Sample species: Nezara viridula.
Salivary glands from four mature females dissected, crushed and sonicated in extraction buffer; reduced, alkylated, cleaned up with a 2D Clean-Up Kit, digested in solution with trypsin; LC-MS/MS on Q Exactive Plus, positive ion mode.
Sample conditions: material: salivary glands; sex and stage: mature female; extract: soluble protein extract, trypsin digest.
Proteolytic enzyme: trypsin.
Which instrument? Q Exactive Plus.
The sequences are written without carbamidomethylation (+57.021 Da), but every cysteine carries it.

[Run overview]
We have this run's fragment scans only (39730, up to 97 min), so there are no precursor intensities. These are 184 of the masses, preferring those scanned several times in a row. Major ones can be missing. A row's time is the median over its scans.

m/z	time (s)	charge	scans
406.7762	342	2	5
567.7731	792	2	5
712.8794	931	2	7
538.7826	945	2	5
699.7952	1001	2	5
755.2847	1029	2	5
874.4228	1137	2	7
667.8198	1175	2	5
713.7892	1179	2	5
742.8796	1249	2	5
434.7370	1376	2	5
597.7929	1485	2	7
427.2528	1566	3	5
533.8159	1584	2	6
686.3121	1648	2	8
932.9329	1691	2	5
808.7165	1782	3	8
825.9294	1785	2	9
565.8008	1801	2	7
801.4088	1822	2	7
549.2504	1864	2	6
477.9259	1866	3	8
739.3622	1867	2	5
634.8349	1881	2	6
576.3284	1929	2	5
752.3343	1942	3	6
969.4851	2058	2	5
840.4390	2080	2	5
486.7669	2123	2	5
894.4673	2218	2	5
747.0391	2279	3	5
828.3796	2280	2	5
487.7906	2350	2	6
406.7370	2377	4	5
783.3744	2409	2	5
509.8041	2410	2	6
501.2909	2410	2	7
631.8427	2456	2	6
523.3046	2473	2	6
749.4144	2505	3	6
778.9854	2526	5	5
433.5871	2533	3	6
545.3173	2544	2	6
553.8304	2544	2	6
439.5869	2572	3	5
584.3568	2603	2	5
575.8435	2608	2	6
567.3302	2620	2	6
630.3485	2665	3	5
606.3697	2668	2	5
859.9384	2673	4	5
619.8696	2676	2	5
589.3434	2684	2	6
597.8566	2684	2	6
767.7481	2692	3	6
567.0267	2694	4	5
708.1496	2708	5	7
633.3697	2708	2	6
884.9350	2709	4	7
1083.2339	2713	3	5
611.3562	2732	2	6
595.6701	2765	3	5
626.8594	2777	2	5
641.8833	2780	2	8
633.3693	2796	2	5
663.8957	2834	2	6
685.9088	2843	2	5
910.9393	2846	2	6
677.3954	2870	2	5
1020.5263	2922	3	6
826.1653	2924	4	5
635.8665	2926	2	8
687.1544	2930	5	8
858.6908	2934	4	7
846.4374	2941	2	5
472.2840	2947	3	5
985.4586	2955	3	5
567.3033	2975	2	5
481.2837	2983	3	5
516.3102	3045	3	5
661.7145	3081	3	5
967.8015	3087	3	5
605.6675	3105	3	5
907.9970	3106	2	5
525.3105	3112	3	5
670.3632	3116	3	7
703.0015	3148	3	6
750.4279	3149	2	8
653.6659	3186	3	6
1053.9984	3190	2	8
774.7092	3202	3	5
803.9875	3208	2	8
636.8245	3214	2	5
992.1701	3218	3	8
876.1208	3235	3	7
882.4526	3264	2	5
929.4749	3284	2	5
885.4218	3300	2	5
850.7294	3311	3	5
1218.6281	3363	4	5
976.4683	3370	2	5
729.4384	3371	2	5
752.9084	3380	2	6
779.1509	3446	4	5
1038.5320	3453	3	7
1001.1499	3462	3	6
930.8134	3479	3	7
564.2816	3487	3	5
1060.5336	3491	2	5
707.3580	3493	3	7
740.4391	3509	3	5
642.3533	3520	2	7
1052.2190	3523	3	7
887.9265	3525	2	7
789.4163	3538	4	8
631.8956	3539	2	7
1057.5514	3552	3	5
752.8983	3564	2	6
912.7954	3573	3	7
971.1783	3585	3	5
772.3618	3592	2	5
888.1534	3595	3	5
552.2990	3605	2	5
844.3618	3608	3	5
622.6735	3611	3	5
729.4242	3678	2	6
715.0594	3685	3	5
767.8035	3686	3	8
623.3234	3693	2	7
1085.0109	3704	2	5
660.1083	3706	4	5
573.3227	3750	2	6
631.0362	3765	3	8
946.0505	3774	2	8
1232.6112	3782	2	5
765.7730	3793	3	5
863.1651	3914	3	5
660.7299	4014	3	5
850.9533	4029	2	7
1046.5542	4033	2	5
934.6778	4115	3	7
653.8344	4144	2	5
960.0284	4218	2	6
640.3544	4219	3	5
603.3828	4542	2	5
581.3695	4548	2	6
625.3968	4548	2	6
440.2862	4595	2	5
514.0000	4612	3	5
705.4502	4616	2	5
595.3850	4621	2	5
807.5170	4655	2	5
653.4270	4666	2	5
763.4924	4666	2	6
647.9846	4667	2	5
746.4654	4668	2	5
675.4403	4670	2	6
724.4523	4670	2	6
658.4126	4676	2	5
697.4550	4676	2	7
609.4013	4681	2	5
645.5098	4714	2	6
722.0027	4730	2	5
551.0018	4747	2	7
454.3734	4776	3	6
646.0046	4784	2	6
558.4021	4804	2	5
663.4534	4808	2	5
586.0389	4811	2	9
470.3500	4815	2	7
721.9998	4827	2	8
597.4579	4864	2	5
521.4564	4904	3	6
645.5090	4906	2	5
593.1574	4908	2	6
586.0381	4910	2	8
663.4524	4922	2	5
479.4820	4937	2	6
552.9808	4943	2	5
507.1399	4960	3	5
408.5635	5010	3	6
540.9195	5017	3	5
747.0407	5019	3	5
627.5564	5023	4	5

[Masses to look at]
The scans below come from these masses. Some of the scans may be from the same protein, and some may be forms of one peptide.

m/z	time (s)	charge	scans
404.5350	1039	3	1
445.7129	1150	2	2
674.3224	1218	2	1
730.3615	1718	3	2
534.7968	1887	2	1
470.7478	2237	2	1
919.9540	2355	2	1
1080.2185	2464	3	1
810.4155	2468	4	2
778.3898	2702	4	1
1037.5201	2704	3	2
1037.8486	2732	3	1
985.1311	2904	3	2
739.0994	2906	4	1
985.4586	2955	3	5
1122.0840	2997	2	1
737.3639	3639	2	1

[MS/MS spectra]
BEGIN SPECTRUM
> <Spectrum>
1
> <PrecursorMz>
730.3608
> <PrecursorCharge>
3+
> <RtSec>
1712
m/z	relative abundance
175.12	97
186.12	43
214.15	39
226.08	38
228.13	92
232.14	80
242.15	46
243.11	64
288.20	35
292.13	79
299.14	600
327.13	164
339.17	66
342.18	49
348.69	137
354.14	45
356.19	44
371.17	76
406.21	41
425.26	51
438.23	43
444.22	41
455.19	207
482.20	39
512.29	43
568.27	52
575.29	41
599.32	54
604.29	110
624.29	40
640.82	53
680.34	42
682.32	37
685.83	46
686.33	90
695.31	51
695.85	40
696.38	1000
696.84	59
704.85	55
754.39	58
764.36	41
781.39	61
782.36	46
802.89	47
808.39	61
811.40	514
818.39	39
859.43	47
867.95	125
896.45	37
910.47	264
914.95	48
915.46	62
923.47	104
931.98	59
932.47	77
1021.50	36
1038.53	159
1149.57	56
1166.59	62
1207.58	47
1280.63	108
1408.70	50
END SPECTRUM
Fragment matches: 175.12: y1, 214.15: internal QL-CO, 228.13: internal LN, 242.15: internal QL, 243.11: internal QN, 288.20: y2, 292.13: internal YQ, 299.14: a2, 327.13: b2, 342.18: internal NVQ, 348.69: y6²⁺, 356.19: internal QLN, 371.17: internal QNQ, 406.21: y7²⁺, 425.26: y3, 455.19: b3, 512.29: y4, 568.27: b4, 575.29: y10-NH3²⁺, 599.32: y5, 640.82: y11²⁺, 682.32: b5, 695.85: y12-H2O²⁺, 696.38: y6, 704.85: y12²⁺, 754.39: y13²⁺, 764.36: b6-NH3, 781.39: b6, 802.89: y14-NH3²⁺, 811.40: y7, 859.43: y15-NH3²⁺, 867.95: y15²⁺, 910.47: y8, 923.47: y16-NH3²⁺, 931.98: y16²⁺, 932.47: y16²⁺ isotope, 1021.50: y9-NH3, 1038.53: y9, 1149.57: y10-NH3, 1166.59: y10, 1280.63: y11
Possible identities:
1. YYQLNVQNQQVDPSSHLR, firm

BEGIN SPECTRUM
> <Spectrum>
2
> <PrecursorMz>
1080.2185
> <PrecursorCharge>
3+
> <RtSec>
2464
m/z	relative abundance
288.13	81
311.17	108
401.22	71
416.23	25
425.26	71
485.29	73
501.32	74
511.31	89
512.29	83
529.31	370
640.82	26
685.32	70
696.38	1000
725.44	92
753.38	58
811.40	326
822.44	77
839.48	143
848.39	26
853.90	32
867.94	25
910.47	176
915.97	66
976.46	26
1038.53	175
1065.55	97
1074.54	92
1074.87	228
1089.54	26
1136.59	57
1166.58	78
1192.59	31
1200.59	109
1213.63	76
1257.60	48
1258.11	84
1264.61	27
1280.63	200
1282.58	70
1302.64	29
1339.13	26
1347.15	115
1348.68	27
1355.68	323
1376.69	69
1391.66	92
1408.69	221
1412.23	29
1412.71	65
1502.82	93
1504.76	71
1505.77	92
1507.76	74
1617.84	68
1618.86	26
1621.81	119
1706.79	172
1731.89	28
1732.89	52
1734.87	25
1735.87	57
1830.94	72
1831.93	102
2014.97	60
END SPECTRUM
Compared with scan 1, this peptide measures about 1049.57 Da heavier. Recurring here: that scan's y6, y7, y8, y9, y10, y11, y11²⁺ and y15²⁺. Moved by the same mass: that scan's b2 to 1376.69 (b11 here), b3 to 1504.76 (b12 here), b4 to 1617.84 (b13 here), b5 to 1731.89 (b14 here), b6 to 1830.94 (b15 here).
Fragment matches: 288.13: internal TW, 311.17: internal PVN, 401.22: internal TWL, 416.23: b3, 425.26: y3, 501.32: a4, 511.31: b4-H2O, 512.29: y4, 529.31: b4, 640.82: y11²⁺, 696.38: y6, 725.44: b6, 811.40: y7, 822.44: b7-NH3, 839.48: b7, 867.94: y15²⁺, 910.47: y8, 915.97: b15²⁺, 1038.53: y9, 1074.54: precursor-NH3³⁺, 1074.87: precursor-NH3³⁺ isotope, 1166.58: y10, 1200.59: y20²⁺, 1213.63: b10, 1257.60: y21²⁺, 1258.11: y21²⁺ isotope, 1280.63: y11, 1347.15: y23-NH3²⁺, 1355.68: y23²⁺, 1376.69: b11, 1391.66: y12-NH3, 1408.69: y12, 1412.23: y24²⁺, 1504.76: b12, 1505.77: b12 isotope, 1507.76: y13, 1617.84: b13, 1621.81: y14, 1731.89: b14, 1732.89: b14 isotope, 1734.87: y15, 1830.94: b15, 1831.93: b15 isotope
Possible identities:
1. KTWLPVNPNYYQLNVQNQQVDPSSHLR, firm

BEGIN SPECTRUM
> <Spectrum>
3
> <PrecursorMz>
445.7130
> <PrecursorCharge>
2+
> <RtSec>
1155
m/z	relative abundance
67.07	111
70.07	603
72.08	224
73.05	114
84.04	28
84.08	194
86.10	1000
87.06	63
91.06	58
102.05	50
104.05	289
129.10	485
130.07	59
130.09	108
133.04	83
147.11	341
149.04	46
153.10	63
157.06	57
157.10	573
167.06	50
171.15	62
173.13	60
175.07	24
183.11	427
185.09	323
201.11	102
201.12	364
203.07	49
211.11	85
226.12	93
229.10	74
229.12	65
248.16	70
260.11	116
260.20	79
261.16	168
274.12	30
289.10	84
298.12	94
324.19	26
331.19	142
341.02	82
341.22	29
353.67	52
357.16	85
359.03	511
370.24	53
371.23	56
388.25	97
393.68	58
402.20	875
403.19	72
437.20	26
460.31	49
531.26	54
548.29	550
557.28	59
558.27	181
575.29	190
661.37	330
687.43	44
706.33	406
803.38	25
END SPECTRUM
Fragment matches: 70.07: imm. P, 84.04: imm. Q-NH3, 84.08: imm. K-NH3, 87.06: imm. N, 104.05: imm. M, 129.10: y1-H2O, 130.09: y1-NH3, 147.11: y1, 157.10: a2, 185.09: b2, 261.16: y2, 298.12: b3-H2O, 353.67: y5²⁺, 357.16: internal PMQ, 393.68: y6-NH3²⁺, 402.20: y6²⁺, 437.20: precursor-NH3²⁺, 558.27: y4-NH3, 575.29: y4, 706.33: y5
Possible identities:
1. SPMQWNK, firm

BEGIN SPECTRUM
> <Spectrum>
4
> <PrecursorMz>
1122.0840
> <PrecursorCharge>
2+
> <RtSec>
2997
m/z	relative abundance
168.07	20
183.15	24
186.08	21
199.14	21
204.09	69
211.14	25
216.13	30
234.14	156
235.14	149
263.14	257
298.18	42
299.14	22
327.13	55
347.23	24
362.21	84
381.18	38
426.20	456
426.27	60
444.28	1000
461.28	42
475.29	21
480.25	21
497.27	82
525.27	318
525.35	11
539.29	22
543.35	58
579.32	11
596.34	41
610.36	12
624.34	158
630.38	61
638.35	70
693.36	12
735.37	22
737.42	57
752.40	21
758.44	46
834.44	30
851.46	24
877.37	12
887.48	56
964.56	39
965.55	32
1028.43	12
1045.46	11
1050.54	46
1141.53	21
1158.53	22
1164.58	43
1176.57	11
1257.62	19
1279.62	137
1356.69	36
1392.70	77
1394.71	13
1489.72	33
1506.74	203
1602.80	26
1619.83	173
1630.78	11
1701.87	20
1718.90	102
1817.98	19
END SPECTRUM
Fragment matches: 183.15: internal PL-CO, 199.14: internal VV, 211.14: internal PL, 216.13: y2-H2O, 234.14: y2, 235.14: a2, 263.14: b2, 298.18: internal PLS, 299.14: internal YY-CO, 327.13: internal YY, 347.23: y3, 362.21: internal YVV, 426.20: b3, 426.27: y4-H2O, 444.28: y4, 475.29: internal YVVI, 497.27: a4, 525.27: b4, 543.35: y5, 596.34: a5, 624.34: b5, 630.38: y6, 737.42: b6, 758.44: y7, 834.44: b7-NH3, 851.46: b7, 887.48: y8, 1050.54: y9, 1164.58: y10, 1279.62: y11, 1356.69: b11, 1392.70: y12, 1489.72: y13-NH3, 1506.74: y13, 1602.80: y14-NH3, 1619.83: y14, 1701.87: y15-NH3, 1718.90: y15
Possible identities:
1. VYYVVINLDNYEQSVPLSK, firm

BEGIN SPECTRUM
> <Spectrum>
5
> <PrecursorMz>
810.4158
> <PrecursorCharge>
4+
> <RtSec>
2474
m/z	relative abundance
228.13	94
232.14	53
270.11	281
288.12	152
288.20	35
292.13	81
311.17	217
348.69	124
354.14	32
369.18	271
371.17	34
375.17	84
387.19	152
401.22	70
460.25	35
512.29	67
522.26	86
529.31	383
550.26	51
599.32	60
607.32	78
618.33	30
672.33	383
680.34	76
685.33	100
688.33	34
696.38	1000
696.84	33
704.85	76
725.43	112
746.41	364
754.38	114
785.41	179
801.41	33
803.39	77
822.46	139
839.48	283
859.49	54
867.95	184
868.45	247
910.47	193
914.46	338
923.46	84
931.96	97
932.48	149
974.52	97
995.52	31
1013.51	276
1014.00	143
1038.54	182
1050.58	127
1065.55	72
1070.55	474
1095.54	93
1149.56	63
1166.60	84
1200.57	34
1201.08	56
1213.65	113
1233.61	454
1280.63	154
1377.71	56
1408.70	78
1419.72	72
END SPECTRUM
The same neutral mass as scan 2, in a different charge state and at about the same time. Recurring here: scan 2's y4, y6, y8, y9, y10, y11, y12 and y15²⁺.
Fragment matches: 228.13: internal LN, 288.20: y2, 292.13: internal YQ, 311.17: internal PVN, 348.69: y6²⁺, 371.17: internal QNQ, 375.17: internal PNY, 401.22: internal TWL, 460.25: b8-NH3²⁺, 512.29: y4, 522.26: internal PVNPN, 529.31: b4, 599.32: y5, 607.32: b10²⁺, 680.34: b11-NH3²⁺, 685.33: internal PVNPNY, 696.38: y6, 704.85: y12²⁺, 725.43: b6, 754.38: y13²⁺, 822.46: b7-NH3, 839.48: b7, 867.95: y15²⁺, 868.45: y15²⁺ isotope, 910.47: y8, 923.46: y16-NH3²⁺, 931.96: y16²⁺, 1013.51: y17²⁺, 1038.54: y9, 1050.58: b9, 1149.56: y10-NH3, 1166.60: y10, 1213.65: b10, 1280.63: y11, 1408.70: y12
Possible identities:
1. KTWLPVNPNYYQLNVQNQQVDPSSHLR, firm

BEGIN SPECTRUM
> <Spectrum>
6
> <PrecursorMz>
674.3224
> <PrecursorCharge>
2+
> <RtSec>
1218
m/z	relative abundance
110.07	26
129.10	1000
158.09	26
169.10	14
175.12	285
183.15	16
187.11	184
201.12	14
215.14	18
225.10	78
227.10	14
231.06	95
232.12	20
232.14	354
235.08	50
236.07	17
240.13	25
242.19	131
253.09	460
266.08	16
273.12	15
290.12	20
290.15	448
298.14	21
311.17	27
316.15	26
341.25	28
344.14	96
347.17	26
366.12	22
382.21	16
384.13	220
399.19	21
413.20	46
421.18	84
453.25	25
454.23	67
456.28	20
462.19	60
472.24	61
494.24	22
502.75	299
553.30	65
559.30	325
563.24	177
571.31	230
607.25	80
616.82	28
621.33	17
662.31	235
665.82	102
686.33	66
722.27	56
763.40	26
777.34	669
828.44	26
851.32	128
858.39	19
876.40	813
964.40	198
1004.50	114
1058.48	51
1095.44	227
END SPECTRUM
Fragment matches: 158.09: y1-NH3, 175.12: y1, 201.12: internal VT, 231.06: b2, 242.19: internal LK, 273.12: y2-NH3, 290.15: y2, 316.15: a3, 341.25: internal LKV, 344.14: b3, 454.23: b4-H2O, 456.28: internal DLKV, 462.19: y4, 472.24: b4, 494.24: y9-NH3²⁺, 502.75: y9²⁺, 553.30: b5-H2O, 559.30: y10²⁺, 563.24: y5, 571.31: b5, 662.31: y6, 686.33: b6, 777.34: y7, 858.39: y8-H2O, 876.40: y8, 1004.50: y9
Possible identities:
1. DDLKVDVTGDDR, firm
Likely also present: DHMLEDADMDR/2 at m/z 674.27, with 253.09: b2, 384.13: b3, 421.18: y3, 607.25: y5, 722.27: y6, 851.32: y7, 964.40: y8, 1095.44: y9

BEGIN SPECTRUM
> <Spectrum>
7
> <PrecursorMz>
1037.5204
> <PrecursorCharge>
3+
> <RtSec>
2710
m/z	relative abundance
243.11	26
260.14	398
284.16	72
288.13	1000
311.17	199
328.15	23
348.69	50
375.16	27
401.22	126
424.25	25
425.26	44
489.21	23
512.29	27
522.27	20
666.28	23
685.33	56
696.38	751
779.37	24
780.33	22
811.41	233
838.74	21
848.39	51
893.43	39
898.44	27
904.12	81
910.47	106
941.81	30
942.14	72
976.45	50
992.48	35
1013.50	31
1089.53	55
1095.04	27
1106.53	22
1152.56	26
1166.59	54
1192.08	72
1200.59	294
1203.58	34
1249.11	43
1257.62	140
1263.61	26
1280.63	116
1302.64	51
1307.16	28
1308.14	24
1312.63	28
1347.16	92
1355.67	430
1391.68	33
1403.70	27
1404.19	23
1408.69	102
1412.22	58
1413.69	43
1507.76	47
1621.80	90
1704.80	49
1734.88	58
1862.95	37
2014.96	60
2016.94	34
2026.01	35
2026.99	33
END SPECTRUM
Relative to scan 2, this peptide measures about 128.09 Da lighter. The peaks in common include that scan's y12, y13, y14, y15, y20²⁺, y21²⁺, y23²⁺ and y24²⁺. Moved by the same mass: that scan's b3 to 288.13 (b2 here), b4 to 401.22 (b3 here).
Fragment matches: 243.11: internal QN, 260.14: a2, 288.13: b2, 311.17: internal PVN, 348.69: y6²⁺, 375.16: internal PNY, 401.22: b3, 424.25: internal LPVN, 425.26: y3, 489.21: internal NPNY, 512.29: y4, 522.27: internal PVNPN, 685.33: internal PVNPNY, 696.38: y6, 779.37: internal PNYYQL, 811.41: y7, 904.12: y23³⁺, 910.47: y8, 941.81: y24³⁺, 942.14: y24³⁺ isotope, 1013.50: y17²⁺, 1095.04: y18²⁺, 1166.59: y10, 1192.08: y20-NH3²⁺, 1200.59: y20²⁺, 1257.62: y21²⁺, 1263.61: y11-NH3, 1280.63: y11, 1347.16: y23-NH3²⁺, 1355.67: y23²⁺, 1403.70: y24-NH3²⁺, 1408.69: y12, 1412.22: y24²⁺, 1507.76: y13, 1621.80: y14, 1734.88: y15, 1862.95: y16, 2026.01: y17
Possible identities:
1. TWLPVNPNYYQLNVQNQQVDPSSHLR, firm

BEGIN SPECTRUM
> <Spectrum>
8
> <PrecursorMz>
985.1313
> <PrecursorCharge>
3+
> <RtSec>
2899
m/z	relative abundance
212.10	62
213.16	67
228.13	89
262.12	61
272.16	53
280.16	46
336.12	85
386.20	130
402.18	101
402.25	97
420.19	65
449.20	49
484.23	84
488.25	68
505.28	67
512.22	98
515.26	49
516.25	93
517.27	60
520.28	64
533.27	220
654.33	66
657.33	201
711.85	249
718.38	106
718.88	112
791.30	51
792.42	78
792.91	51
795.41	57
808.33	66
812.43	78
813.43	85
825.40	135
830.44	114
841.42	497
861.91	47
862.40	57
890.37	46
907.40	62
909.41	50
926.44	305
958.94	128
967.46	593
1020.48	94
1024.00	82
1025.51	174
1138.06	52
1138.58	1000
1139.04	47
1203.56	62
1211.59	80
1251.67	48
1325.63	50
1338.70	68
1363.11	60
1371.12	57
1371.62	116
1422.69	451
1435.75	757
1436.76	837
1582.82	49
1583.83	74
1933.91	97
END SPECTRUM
Fragment matches: 213.16: b2, 336.12: internal DGY, 402.25: y3, 512.22: internal PNGGW, 517.27: y4, 654.33: y5, 711.85: y12²⁺, 825.40: y7, 861.91: y15²⁺, 862.40: y15²⁺ isotope, 890.37: b8-NH3, 907.40: b8, 926.44: y8, 958.94: y17-NH3²⁺, 967.46: y17²⁺, 1020.48: b9, 1024.00: y18²⁺, 1025.51: y9, 1203.56: y21²⁺, 1211.59: y10, 1325.63: y11, 1371.12: y24²⁺, 1371.62: y24²⁺ isotope, 1422.69: y12, 1933.91: y17
Possible identities:
1. IVDGYMNNLPNGGWPNWVTGNHDNLR, firm

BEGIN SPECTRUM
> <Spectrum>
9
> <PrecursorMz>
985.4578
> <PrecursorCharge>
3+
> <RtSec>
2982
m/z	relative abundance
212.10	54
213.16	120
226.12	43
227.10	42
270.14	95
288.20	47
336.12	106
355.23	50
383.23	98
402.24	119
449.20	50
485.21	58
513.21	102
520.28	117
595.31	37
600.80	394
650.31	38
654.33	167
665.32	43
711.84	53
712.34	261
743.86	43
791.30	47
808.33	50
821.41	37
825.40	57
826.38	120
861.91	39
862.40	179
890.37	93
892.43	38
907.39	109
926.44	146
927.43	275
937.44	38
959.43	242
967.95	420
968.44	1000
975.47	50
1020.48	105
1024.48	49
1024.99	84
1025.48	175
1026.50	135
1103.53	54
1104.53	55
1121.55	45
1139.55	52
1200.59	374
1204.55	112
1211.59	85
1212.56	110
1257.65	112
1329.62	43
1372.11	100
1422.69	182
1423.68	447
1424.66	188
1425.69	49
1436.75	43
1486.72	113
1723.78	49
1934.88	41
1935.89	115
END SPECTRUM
Relative to scan 8, this peptide measures about 0.98 Da heavier. Recurring here: scan 8's b2, b8, b9, y3 and y5. Moved by the same mass: that scan's y7 to 826.38, y8 to 927.43, y9 to 1026.50, y10 to 1212.56, y12 to 1423.68.
Fragment matches: 213.16: b2, 288.20: y2, 336.12: internal DGY, 402.24: y3, 654.33: y5, 712.34: y12²⁺, 826.38: y7, 862.40: y15²⁺, 890.37: b8-NH3, 907.39: b8, 927.43: y8, 959.43: y17-NH3²⁺, 967.95: y17²⁺, 1020.48: b9, 1024.48: y18²⁺, 1024.99: y18²⁺ isotope, 1025.48: y18²⁺ 2nd isotope, 1026.50: y9, 1212.56: y10, 1423.68: y12, 1723.78: y15, 1934.88: y17
Possible identities:
1. IVDGYMNNLPNGGWPNWVTGN(+0.98)HDNLR, fair

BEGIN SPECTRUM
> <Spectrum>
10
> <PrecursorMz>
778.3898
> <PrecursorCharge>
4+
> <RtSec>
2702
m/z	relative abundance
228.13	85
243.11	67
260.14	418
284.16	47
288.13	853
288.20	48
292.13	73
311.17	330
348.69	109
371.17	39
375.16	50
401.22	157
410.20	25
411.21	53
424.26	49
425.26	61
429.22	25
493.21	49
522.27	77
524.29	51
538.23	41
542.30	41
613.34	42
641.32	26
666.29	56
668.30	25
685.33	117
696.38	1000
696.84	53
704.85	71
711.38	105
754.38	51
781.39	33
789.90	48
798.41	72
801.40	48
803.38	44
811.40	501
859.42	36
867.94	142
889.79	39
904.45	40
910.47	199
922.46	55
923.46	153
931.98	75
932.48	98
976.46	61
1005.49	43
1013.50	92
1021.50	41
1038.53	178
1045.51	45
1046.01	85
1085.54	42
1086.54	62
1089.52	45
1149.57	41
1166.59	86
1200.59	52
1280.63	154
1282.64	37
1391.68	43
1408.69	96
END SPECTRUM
Same neutral mass as scan 7, at another charge and at about the same time. The peaks in common include scan 7's y6²⁺, y7, y8, y10, y11, y12, y17²⁺ and y20²⁺.
Fragment matches: 228.13: internal LN, 243.11: internal QN, 260.14: a2, 288.13: b2, 288.20: y2, 292.13: internal YQ, 311.17: internal PVN, 348.69: y6²⁺, 371.17: internal QNQ, 375.16: internal PNY, 401.22: b3, 424.26: internal LPVN, 425.26: y3, 522.27: internal PVNPN, 538.23: internal PNYY, 666.29: internal PNYYQ, 685.33: internal PVNPNY, 696.38: y6, 704.85: y12²⁺, 711.38: b6, 754.38: y13²⁺, 811.40: y7, 859.42: y15-NH3²⁺, 867.94: y15²⁺, 910.47: y8, 923.46: y16-NH3²⁺, 931.98: y16²⁺, 932.48: y16²⁺ isotope, 1013.50: y17²⁺, 1021.50: y9-NH3, 1038.53: y9, 1085.54: b9, 1149.57: y10-NH3, 1166.59: y10, 1200.59: y20²⁺, 1280.63: y11, 1408.69: y12
Possible identities:
1. TWLPVNPNYYQLNVQNQQVDPSSHLR, firm

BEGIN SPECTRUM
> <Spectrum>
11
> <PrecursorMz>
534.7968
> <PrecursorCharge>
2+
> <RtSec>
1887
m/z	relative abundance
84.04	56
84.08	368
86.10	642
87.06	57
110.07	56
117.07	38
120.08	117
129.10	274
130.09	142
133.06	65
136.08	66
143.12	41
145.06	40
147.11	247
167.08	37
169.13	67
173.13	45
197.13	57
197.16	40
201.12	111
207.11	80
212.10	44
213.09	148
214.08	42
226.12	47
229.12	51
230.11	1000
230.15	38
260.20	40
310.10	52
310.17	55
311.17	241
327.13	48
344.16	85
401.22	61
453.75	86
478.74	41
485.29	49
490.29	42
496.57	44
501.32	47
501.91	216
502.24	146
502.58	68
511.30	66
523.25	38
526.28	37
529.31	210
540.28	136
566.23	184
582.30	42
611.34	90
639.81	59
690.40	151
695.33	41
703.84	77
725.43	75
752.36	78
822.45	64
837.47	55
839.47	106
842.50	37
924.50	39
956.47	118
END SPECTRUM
Compared with scan 2, this peptide measures about 2170.05 Da lighter. Recurring here: that scan's b4, b6 and b7.
Fragment matches: 84.08: imm. K-NH3, 86.10: imm. L/I, 87.06: imm. N, 133.06: y1, 212.10: y2-H2O, 213.09: y2-NH3, 230.11: y2, 230.15: b2, 311.17: internal PVN, 327.13: y3-NH3, 344.16: y3, 401.22: internal TWL, 501.32: a4, 511.30: b4-H2O, 523.25: y5-NH3, 526.28: precursor-NH3²⁺, 529.31: b4, 540.28: y5, 725.43: b6, 822.45: b7-NH3, 839.47: b7
Possible identities:
1. KTWLPVNPN, firm

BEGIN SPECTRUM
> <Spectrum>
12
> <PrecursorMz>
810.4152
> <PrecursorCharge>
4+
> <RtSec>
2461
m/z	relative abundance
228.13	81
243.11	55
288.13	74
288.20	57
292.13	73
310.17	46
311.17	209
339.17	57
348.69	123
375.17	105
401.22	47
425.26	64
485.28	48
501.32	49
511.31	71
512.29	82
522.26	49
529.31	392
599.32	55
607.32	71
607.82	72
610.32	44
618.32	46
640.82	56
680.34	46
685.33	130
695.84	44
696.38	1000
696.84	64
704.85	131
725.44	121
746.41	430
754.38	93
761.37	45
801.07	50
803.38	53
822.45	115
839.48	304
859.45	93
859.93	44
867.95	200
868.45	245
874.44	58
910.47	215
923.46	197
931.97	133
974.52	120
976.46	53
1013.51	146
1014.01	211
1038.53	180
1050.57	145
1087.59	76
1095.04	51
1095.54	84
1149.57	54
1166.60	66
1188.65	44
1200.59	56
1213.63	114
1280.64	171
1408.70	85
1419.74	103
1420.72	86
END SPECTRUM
The same neutral mass as scan 2, at another charge and at about the same time. Shared peaks include that scan's y8, y9, y10, y11, y11²⁺, y12, y15²⁺ and y20²⁺.
Fragment matches: 228.13: internal LN, 243.11: internal QN, 288.13: internal TW, 288.20: y2, 292.13: internal YQ, 311.17: internal PVN, 348.69: y6²⁺, 375.17: internal PNY, 401.22: internal TWL, 425.26: y3, 501.32: a4, 512.29: y4, 522.26: internal PVNPN, 529.31: b4, 599.32: y5, 607.32: b10²⁺, 607.82: b10²⁺ isotope, 640.82: y11²⁺, 680.34: b11-NH3²⁺, 685.33: internal PVNPNY, 695.84: y12-H2O²⁺, 696.38: y6, 704.85: y12²⁺, 725.44: b6, 754.38: y13²⁺, 822.45: b7-NH3, 839.48: b7, 867.95: y15²⁺, 868.45: y15²⁺ isotope, 910.47: y8, 923.46: y16-NH3²⁺, 931.97: y16²⁺, 1013.51: y17²⁺, 1014.01: y17²⁺ isotope, 1038.53: y9, 1050.57: b9, 1095.04: y18²⁺, 1095.54: y18²⁺ isotope, 1149.57: y10-NH3, 1166.60: y10, 1200.59: y20²⁺, 1213.63: b10, 1280.64: y11, 1408.70: y12
Possible identities:
1. KTWLPVNPNYYQLNVQNQQVDPSSHLR, firm
Likely also present: TVGSSTLDIPPLEYK/2 at m/z 810.43, with 310.17: y2, 746.41: y6, 761.37: b8, 974.52: y8, 1188.65: y10, 1419.74: y13

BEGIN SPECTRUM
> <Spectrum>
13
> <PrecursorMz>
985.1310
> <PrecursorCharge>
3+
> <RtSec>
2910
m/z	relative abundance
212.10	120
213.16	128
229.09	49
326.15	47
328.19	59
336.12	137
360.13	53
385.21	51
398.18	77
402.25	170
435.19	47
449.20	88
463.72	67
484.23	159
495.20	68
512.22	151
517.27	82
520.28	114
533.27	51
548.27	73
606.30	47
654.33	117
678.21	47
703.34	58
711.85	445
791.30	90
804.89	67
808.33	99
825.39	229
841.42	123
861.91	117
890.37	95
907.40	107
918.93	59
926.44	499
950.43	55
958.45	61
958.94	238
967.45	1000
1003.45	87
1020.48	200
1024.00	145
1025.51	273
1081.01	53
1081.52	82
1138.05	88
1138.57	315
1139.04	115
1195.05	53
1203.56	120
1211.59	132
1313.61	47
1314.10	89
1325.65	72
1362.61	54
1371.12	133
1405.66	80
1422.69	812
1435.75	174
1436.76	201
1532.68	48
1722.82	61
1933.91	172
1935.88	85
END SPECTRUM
Same precursor as scan 8 and at about the same time. Recurring here: scan 8's y12, y12²⁺, y15²⁺, y17, y17²⁺, y18²⁺, y21²⁺ and y24²⁺.
Fragment matches: 212.10: internal PN, 213.16: b2, 229.09: internal NN, 326.15: internal PNGG, 328.19: b3, 336.12: internal DGY, 360.13: internal MNN, 385.21: b4, 398.18: internal WPN, 402.25: y3, 435.19: internal VDGY, 463.72: y8²⁺, 512.22: internal PNGGW, 517.27: y4, 520.28: a5, 548.27: b5, 606.30: y10²⁺, 654.33: y5, 703.34: y12-NH3²⁺, 711.85: y12²⁺, 804.89: y13²⁺, 825.39: y7, 861.91: y15²⁺, 890.37: b8-NH3, 907.40: b8, 918.93: y16²⁺, 926.44: y8, 958.45: y17-H2O²⁺, 958.94: y17-NH3²⁺, 967.45: y17²⁺, 1003.45: b9-NH3, 1020.48: b9, 1024.00: y18²⁺, 1025.51: y9, 1081.01: y19²⁺, 1081.52: y19²⁺ isotope, 1138.05: y20²⁺, 1195.05: y21-NH3²⁺, 1203.56: y21²⁺, 1211.59: y10, 1313.61: y23²⁺, 1325.65: y11, 1362.61: y24-NH3²⁺, 1371.12: y24²⁺, 1405.66: y12-NH3, 1422.69: y12, 1722.82: y15, 1933.91: y17
Possible identities:
1. IVDGYMNNLPNGGWPNWVTGNHDNLR, firm

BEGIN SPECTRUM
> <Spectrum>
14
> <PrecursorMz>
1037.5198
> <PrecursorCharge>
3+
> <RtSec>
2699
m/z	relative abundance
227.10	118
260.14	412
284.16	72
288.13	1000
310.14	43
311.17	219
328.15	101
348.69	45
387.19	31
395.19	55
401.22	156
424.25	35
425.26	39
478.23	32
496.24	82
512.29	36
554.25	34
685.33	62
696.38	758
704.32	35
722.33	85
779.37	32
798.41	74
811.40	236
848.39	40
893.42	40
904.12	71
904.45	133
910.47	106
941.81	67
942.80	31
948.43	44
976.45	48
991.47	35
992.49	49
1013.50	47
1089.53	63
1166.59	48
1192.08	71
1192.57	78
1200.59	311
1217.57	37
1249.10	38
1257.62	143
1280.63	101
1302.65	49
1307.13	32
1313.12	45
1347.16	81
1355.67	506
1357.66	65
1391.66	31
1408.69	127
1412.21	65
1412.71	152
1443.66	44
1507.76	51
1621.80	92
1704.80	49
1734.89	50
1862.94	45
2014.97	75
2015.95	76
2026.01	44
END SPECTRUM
The same precursor as scan 7 and at about the same time. Shared peaks include that scan's y16, y17, y17²⁺, y20²⁺, y21²⁺, y23²⁺, y24²⁺ and y24³⁺.
Fragment matches: 260.14: a2, 288.13: b2, 311.17: internal PVN, 348.69: y6²⁺, 401.22: b3, 424.25: internal LPVN, 425.26: y3, 512.29: y4, 685.33: internal PVNPNY, 696.38: y6, 779.37: internal PNYYQL, 811.40: y7, 910.47: y8, 941.81: y24³⁺, 1013.50: y17²⁺, 1166.59: y10, 1192.08: y20-NH3²⁺, 1200.59: y20²⁺, 1249.10: y21-NH3²⁺, 1257.62: y21²⁺, 1280.63: y11, 1307.13: y22²⁺, 1347.16: y23-NH3²⁺, 1355.67: y23²⁺, 1391.66: y12-NH3, 1408.69: y12, 1412.21: y24²⁺, 1412.71: y24²⁺ isotope, 1507.76: y13, 1621.80: y14, 1734.89: y15, 1862.94: y16, 2026.01: y17
Possible identities:
1. TWLPVNPNYYQLNVQNQQVDPSSHLR, firm

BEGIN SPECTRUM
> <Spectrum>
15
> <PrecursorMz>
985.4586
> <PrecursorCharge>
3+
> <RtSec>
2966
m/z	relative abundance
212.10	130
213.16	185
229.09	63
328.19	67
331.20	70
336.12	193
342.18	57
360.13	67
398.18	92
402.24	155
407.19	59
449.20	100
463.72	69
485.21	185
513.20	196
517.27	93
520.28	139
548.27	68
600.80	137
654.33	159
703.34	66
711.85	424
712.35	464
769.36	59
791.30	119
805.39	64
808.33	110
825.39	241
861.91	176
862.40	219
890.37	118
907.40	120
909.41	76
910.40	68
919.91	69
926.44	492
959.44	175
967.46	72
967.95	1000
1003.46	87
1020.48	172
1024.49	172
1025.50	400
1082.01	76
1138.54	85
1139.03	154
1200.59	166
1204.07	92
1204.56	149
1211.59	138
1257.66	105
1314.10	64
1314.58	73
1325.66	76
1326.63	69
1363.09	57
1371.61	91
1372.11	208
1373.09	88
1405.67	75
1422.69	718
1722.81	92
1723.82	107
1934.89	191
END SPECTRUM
Against scan 8, the neutral mass is about 0.98 Da heavier. Shared peaks include that scan's y5, y7, y8, y9, y10, y12, y12²⁺ and y15²⁺. Moved by the same mass, divided by the ion's charge: that scan's y17 to 1934.89, y17²⁺ to 967.95, y18²⁺ to 1024.49, y24²⁺ to 1371.61.
Fragment matches: 212.10: internal PN, 213.16: b2, 229.09: internal NN, 328.19: b3, 336.12: internal DGY, 342.18: internal NNL, 360.13: internal MNN, 398.18: internal WPN, 402.24: y3, 463.72: y8²⁺, 517.27: y4, 520.28: a5, 548.27: b5, 654.33: y5, 703.34: y12-NH3²⁺, 711.85: y12²⁺, 712.35: y12²⁺ isotope, 825.39: y7, 861.91: y15²⁺, 862.40: y15²⁺ isotope, 890.37: b8-NH3, 907.40: b8, 909.41: y8-NH3, 926.44: y8, 959.44: y17-NH3²⁺, 967.95: y17²⁺, 1003.46: b9-NH3, 1020.48: b9, 1024.49: y18²⁺, 1025.50: y9, 1138.54: y20²⁺, 1211.59: y10, 1314.10: y23²⁺, 1363.09: y24-NH3²⁺, 1371.61: y24²⁺, 1372.11: y24²⁺ isotope, 1405.67: y12-NH3, 1422.69: y12, 1722.81: y15, 1723.82: y15 isotope, 1934.89: y17
Possible identities:
1. IVDGYMNNLPN(+0.98)GGWPNWVTGNHDNLR, good

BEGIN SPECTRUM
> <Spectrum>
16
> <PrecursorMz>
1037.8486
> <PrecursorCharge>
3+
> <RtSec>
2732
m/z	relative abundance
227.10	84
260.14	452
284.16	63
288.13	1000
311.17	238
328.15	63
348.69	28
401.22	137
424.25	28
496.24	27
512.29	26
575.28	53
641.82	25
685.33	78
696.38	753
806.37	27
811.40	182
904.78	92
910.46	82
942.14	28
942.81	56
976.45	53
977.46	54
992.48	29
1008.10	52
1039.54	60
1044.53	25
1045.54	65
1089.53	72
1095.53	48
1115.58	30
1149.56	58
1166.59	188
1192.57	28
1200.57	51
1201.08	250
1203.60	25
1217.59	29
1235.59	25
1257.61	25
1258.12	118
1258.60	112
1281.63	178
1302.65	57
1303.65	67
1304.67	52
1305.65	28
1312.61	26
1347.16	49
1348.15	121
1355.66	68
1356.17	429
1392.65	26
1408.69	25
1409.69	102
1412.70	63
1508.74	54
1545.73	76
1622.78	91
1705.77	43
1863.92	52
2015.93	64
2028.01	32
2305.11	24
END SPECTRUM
Relative to scan 7, the neutral mass is about 0.98 Da heavier. Shared peaks include that scan's b2, b3, y4, y6, y6²⁺, y7, y8 and y10. Shifted by that mass: scan 7's y11 to 1281.63, y12 to 1409.69, y13 to 1508.74, y14 to 1622.78, y16 to 1863.92.
Fragment matches: 260.14: a2, 288.13: b2, 311.17: internal PVN, 348.69: y6²⁺, 401.22: b3, 424.25: internal LPVN, 512.29: y4, 575.28: y10-NH3²⁺, 685.33: internal PVNPNY, 696.38: y6, 811.40: y7, 910.46: y8, 1095.53: y18²⁺, 1149.56: y10-NH3, 1166.59: y10, 1192.57: y20-NH3²⁺, 1201.08: y20²⁺, 1281.63: y11, 1347.16: y23-H2O²⁺, 1356.17: y23²⁺, 1392.65: y12-NH3, 1409.69: y12, 1412.70: y24²⁺, 1508.74: y13, 1622.78: y14, 1863.92: y16
Possible identities:
1. TWLPVNPNYYQLNVQN(+0.98)QQVDPSSHLR, firm

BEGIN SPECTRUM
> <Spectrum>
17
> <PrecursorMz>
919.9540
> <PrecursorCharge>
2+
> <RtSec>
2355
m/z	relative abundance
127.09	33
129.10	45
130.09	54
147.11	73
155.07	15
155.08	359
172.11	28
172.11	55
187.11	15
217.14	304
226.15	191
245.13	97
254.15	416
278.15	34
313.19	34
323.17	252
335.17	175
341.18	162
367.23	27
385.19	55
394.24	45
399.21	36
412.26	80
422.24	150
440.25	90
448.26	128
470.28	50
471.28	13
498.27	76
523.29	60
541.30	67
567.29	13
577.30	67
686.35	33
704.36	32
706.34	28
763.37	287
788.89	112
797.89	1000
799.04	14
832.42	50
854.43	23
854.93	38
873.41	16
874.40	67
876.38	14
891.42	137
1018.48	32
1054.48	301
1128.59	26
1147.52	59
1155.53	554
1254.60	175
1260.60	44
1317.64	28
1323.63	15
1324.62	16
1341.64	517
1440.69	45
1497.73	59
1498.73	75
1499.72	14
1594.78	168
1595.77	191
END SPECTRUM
Fragment matches: 127.09: internal PG-CO, 129.10: y1-H2O, 130.09: y1-NH3, 147.11: y1, 155.08: internal PG, 187.11: internal VS, 217.14: a2, 245.13: b2, 254.15: internal PGV, 278.15: y2, 335.17: y3, 341.18: internal PGVS, 367.23: internal LPGV, 399.21: b4, 440.25: internal PGVSV, 448.26: y4, 470.28: a5, 498.27: b5, 541.30: internal PGVSVT, 567.29: b6-H2O, 577.30: y5, 706.34: y6, 763.37: y7, 788.89: y15-H2O²⁺, 797.89: y15²⁺, 854.43: y16²⁺, 854.93: y16²⁺ isotope, 873.41: y8-H2O, 874.40: y8-NH3, 891.42: y8, 1054.48: y9, 1155.53: y10, 1254.60: y11, 1323.63: y12-H2O, 1324.62: y12-NH3, 1341.64: y12, 1440.69: y13, 1497.73: y14, 1498.73: y14 isotope, 1594.78: y15, 1595.77: y15 isotope
Possible identities:
1. MLPGVSVTYQGEEIGMK, firm

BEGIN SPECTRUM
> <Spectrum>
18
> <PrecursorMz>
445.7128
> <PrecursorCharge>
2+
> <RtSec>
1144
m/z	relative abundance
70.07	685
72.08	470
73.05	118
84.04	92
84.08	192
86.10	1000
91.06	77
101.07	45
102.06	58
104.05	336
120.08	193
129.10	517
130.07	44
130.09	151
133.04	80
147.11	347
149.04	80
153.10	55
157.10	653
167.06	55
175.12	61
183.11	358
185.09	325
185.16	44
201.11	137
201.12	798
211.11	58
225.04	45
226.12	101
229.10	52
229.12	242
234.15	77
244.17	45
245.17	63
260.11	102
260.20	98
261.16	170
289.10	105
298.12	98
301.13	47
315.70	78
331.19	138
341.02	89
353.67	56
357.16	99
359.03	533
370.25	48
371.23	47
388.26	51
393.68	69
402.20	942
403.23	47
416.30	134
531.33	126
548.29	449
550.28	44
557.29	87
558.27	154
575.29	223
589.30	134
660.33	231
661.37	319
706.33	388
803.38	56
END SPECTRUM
Same precursor as scan 3 and at about the same time. The peaks in common include scan 3's b2, y1, y2, y4, y5, y5²⁺ and y6²⁺.
Fragment matches: 70.07: imm. P, 84.04: imm. Q-NH3, 84.08: imm. K-NH3, 101.07: imm. Q, 104.05: imm. M, 129.10: y1-H2O, 130.09: y1-NH3, 147.11: y1, 157.10: a2, 185.09: b2, 261.16: y2, 298.12: b3-H2O, 353.67: y5²⁺, 357.16: internal PMQ, 393.68: y6-NH3²⁺, 402.20: y6²⁺, 557.29: y4-H2O, 558.27: y4-NH3, 575.29: y4, 706.33: y5, 803.38: y6
Possible identities:
1. SPMQWNK, firm

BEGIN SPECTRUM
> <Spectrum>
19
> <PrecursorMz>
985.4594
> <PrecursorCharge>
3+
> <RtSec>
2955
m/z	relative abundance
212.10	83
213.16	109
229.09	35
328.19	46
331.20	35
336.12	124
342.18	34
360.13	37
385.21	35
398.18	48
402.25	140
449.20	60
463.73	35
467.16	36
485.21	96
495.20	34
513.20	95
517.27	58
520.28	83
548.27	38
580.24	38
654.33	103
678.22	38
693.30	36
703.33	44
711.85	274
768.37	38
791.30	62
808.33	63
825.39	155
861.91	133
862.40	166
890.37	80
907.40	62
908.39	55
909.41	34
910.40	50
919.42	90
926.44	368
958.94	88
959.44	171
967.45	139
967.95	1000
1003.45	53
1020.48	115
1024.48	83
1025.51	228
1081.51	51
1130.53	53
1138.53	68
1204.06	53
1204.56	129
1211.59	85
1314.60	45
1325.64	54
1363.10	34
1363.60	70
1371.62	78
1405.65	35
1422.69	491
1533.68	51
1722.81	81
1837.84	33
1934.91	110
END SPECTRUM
Same precursor as scan 15 and at about the same time. Shared peaks include scan 15's y12, y12²⁺, y15, y15²⁺, y17²⁺, y18²⁺, y20²⁺ and y24²⁺.
Fragment matches: 212.10: internal PN, 213.16: b2, 229.09: internal NN, 328.19: b3, 336.12: internal DGY, 342.18: internal NNL, 360.13: internal MNN, 385.21: b4, 398.18: internal WPN, 402.25: y3, 463.73: y8²⁺, 467.16: internal DGYM, 517.27: y4, 520.28: a5, 548.27: b5, 654.33: y5, 703.33: y12-NH3²⁺, 711.85: y12²⁺, 768.37: y6, 825.39: y7, 861.91: y15²⁺, 862.40: y15²⁺ isotope, 890.37: b8-NH3, 907.40: b8, 909.41: y8-NH3, 919.42: y16²⁺, 926.44: y8, 958.94: y17-H2O²⁺, 959.44: y17-NH3²⁺, 967.95: y17²⁺, 1003.45: b9-NH3, 1020.48: b9, 1024.48: y18²⁺, 1025.51: y9, 1081.51: y19²⁺, 1138.53: y20²⁺, 1204.06: y21²⁺, 1204.56: y21²⁺ isotope, 1211.59: y10, 1325.64: y11, 1363.10: y24-NH3²⁺, 1363.60: y24-NH3²⁺ isotope, 1371.62: y24²⁺, 1405.65: y12-NH3, 1422.69: y12, 1722.81: y15, 1837.84: y16
Possible identities:
1. IVDGYMNNLPN(+0.98)GGWPNWVTGNHDNLR, firm

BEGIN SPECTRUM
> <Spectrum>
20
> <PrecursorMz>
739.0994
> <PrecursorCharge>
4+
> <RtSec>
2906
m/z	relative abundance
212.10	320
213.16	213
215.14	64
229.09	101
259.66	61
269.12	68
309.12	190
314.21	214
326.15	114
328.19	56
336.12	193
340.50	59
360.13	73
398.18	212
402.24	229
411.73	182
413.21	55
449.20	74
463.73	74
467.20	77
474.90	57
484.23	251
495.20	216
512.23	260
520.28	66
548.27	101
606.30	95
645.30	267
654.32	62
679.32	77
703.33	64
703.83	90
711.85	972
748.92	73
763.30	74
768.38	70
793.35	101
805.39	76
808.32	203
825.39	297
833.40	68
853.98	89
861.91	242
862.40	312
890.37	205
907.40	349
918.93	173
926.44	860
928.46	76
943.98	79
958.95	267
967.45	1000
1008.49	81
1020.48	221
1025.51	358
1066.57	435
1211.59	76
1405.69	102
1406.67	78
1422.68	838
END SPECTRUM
Same neutral mass as scan 13, in a different charge state and at about the same time. The peaks in common include scan 13's y9, y10, y10²⁺, y12, y12²⁺, y15²⁺, y16²⁺ and y17²⁺.
Fragment matches: 212.10: internal PN, 213.16: b2, 229.09: internal NN, 269.12: internal PNG, 326.15: internal PNGG, 328.19: b3, 336.12: internal DGY, 360.13: internal MNN, 398.18: internal WPN, 402.24: y3, 413.21: y7²⁺, 463.73: y8²⁺, 474.90: y12³⁺, 512.23: internal PNGGW, 520.28: a5, 548.27: b5, 606.30: y10²⁺, 645.30: y17³⁺, 654.32: y5, 679.32: b6, 703.33: y12-NH3²⁺, 703.83: y12-NH3²⁺ isotope, 711.85: y12²⁺, 768.38: y6, 793.35: b7, 825.39: y7, 833.40: y14²⁺, 861.91: y15²⁺, 890.37: b8-NH3, 907.40: b8, 918.93: y16²⁺, 926.44: y8, 958.95: y17-NH3²⁺, 967.45: y17²⁺, 1008.49: y9-NH3, 1020.48: b9, 1025.51: y9, 1211.59: y10, 1405.69: y12-NH3, 1422.68: y12
Possible identities:
1. IVDGYMNNLPNGGWPNWVTGNHDNLR, firm

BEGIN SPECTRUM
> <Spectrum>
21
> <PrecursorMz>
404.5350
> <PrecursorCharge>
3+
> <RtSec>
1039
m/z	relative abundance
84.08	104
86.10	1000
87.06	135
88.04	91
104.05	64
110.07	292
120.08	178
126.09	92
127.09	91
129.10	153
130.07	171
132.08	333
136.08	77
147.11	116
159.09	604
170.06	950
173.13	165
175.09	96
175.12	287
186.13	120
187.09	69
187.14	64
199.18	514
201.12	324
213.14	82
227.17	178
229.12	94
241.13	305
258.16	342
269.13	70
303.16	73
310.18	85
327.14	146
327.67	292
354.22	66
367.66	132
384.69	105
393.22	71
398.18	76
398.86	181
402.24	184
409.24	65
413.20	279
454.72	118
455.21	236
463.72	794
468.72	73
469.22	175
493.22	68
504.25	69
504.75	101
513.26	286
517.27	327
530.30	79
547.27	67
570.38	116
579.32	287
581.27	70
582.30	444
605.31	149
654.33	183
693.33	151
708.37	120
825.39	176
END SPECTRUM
Compared with scan 20, this peptide measures about 1741.79 Da lighter. The peaks in common include scan 20's y3, y5, y7, y7²⁺ and y8²⁺.
Fragment matches: 86.10: imm. L/I, 87.06: imm. N, 88.04: imm. D, 110.07: imm. H, 159.09: imm. W, 173.13: internal VT-CO, 175.12: y1, 201.12: internal VT, 258.16: a2, 327.67: y5²⁺, 384.69: y6²⁺, 398.86: precursor-NH3³⁺, 402.24: y3, 413.20: y7²⁺, 454.72: y8-H2O²⁺, 455.21: y8-NH3²⁺, 463.72: y8²⁺, 504.25: y9-H2O²⁺, 504.75: y9-NH3²⁺, 513.26: y9²⁺, 517.27: y4, 654.33: y5, 825.39: y7
Possible identities:
1. WVTGNHDNLR, firm

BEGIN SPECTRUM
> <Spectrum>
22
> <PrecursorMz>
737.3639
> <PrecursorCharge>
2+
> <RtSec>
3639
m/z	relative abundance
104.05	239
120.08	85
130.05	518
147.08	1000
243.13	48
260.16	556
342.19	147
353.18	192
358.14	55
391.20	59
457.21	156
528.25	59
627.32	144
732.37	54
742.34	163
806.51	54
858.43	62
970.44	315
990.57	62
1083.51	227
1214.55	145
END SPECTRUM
Fragment matches: 104.05: imm. M, 130.05: y1-NH3, 147.08: y1, 243.13: y2-NH3, 260.16: y2, 342.19: internal PML, 358.14: internal PEM, 391.20: y3, 457.21: internal PEMV, 528.25: b5, 627.32: b6, 732.37: y6, 742.34: b7, 970.44: b9, 1083.51: b10, 1214.55: b11
Possible identities:
1. LGPEMVDPMLMLQ, firm

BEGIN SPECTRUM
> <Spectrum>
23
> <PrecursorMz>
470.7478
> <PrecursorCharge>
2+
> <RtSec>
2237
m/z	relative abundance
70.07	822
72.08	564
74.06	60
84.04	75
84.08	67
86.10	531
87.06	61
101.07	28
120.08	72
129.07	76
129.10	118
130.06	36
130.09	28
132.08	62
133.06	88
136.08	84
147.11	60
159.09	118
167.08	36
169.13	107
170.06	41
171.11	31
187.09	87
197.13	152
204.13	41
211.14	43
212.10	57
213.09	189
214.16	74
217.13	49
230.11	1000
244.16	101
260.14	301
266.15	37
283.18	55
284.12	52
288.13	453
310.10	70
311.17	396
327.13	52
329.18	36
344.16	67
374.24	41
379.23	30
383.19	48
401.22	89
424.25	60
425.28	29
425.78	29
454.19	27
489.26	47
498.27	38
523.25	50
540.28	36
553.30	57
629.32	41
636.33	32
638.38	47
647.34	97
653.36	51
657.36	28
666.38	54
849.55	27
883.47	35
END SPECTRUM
Relative to scan 11, this peptide measures about 128.10 Da lighter. Shared peaks include scan 11's y1, y2, y3 and y5. Shifted by that mass: that scan's b4 to 401.22 (b3 here).
Fragment matches: 70.07: imm. P, 72.08: imm. V, 74.06: a1, 86.10: imm. L/I, 87.06: imm. N, 133.06: y1, 159.09: imm. W, 169.13: internal PV-CO, 197.13: internal PV, 211.14: internal LP, 212.10: y2-H2O, 213.09: y2-NH3, 230.11: y2, 260.14: a2, 288.13: b2, 311.17: internal PVN, 327.13: y3-NH3, 344.16: y3, 401.22: b3, 424.25: internal LPVN, 498.27: b4, 523.25: y5-NH3, 540.28: y5, 636.33: y6-NH3, 653.36: y6
Possible identities:
1. TWLPVNPN, firm

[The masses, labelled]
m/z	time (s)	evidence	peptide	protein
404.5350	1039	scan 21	WVTGNHDNLR	alpha-glucosidase (A0A9P0MRX4)
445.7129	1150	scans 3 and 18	SPMQWNK	alpha-glucosidase (A0A9P0MRX4)
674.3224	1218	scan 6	DDLKVDVTGDDR	alpha-glucosidase (A0A9P0MRX4)
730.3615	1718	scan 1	YYQLNVQNQQVDPSSHLR	alpha-glucosidase (A0A9P0MRX4)
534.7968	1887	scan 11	KTWLPVNPN	alpha-glucosidase (A0A9P0MRX4)
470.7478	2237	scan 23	TWLPVNPN	alpha-glucosidase (A0A9P0MRX4)
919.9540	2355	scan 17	MLPGVSVTYQGEEIGMK	alpha-glucosidase (A0A9P0MRX4)
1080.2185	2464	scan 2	KTWLPVNPNYYQLNVQNQQVDPSSHLR	alpha-glucosidase (A0A9P0MRX4)
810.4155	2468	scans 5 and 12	KTWLPVNPNYYQLNVQNQQVDPSSHLR	alpha-glucosidase (A0A9P0MRX4)
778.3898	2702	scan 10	TWLPVNPNYYQLNVQNQQVDPSSHLR	alpha-glucosidase (A0A9P0MRX4)
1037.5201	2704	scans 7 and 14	TWLPVNPNYYQLNVQNQQVDPSSHLR	alpha-glucosidase (A0A9P0MRX4)
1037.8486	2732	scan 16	TWLPVNPNYYQLNVQN(+0.98)QQVDPSSHLR	alpha-glucosidase (A0A9P0MRX4)
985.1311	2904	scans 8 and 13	IVDGYMNNLPNGGWPNWVTGNHDNLR	alpha-glucosidase (A0A9P0MRX4)
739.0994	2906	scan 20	IVDGYMNNLPNGGWPNWVTGNHDNLR	alpha-glucosidase (A0A9P0MRX4)
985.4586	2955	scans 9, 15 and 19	IVDGYMNNLPN(+0.98)GGWPNWVTGNHDNLR	alpha-glucosidase (A0A9P0MRX4)
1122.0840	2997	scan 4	VYYVVINLDNYEQSVPLSK	alpha-glucosidase (A0A9P0MRX4)
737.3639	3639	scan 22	LGPEMVDPMLMLQ	alpha-glucosidase (A0A9P0MRX4)

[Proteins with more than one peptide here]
- Scans 1, 2, 3, 4, 5, 6, 7, 8, 10, 11, 12, 13, 14, 15, 16, 17, 18, 19, 20, 21, 22 and 23: 12 peptides of alpha-glucosidase (NEZAVI_LOCUS11507, A0A9P0MRX4). These scans cover residues 334-359, 364-376, 378-394, 400-411, 416-422, 433-459 and 497-515 of its 562 residues. Scan 9 may belong here too.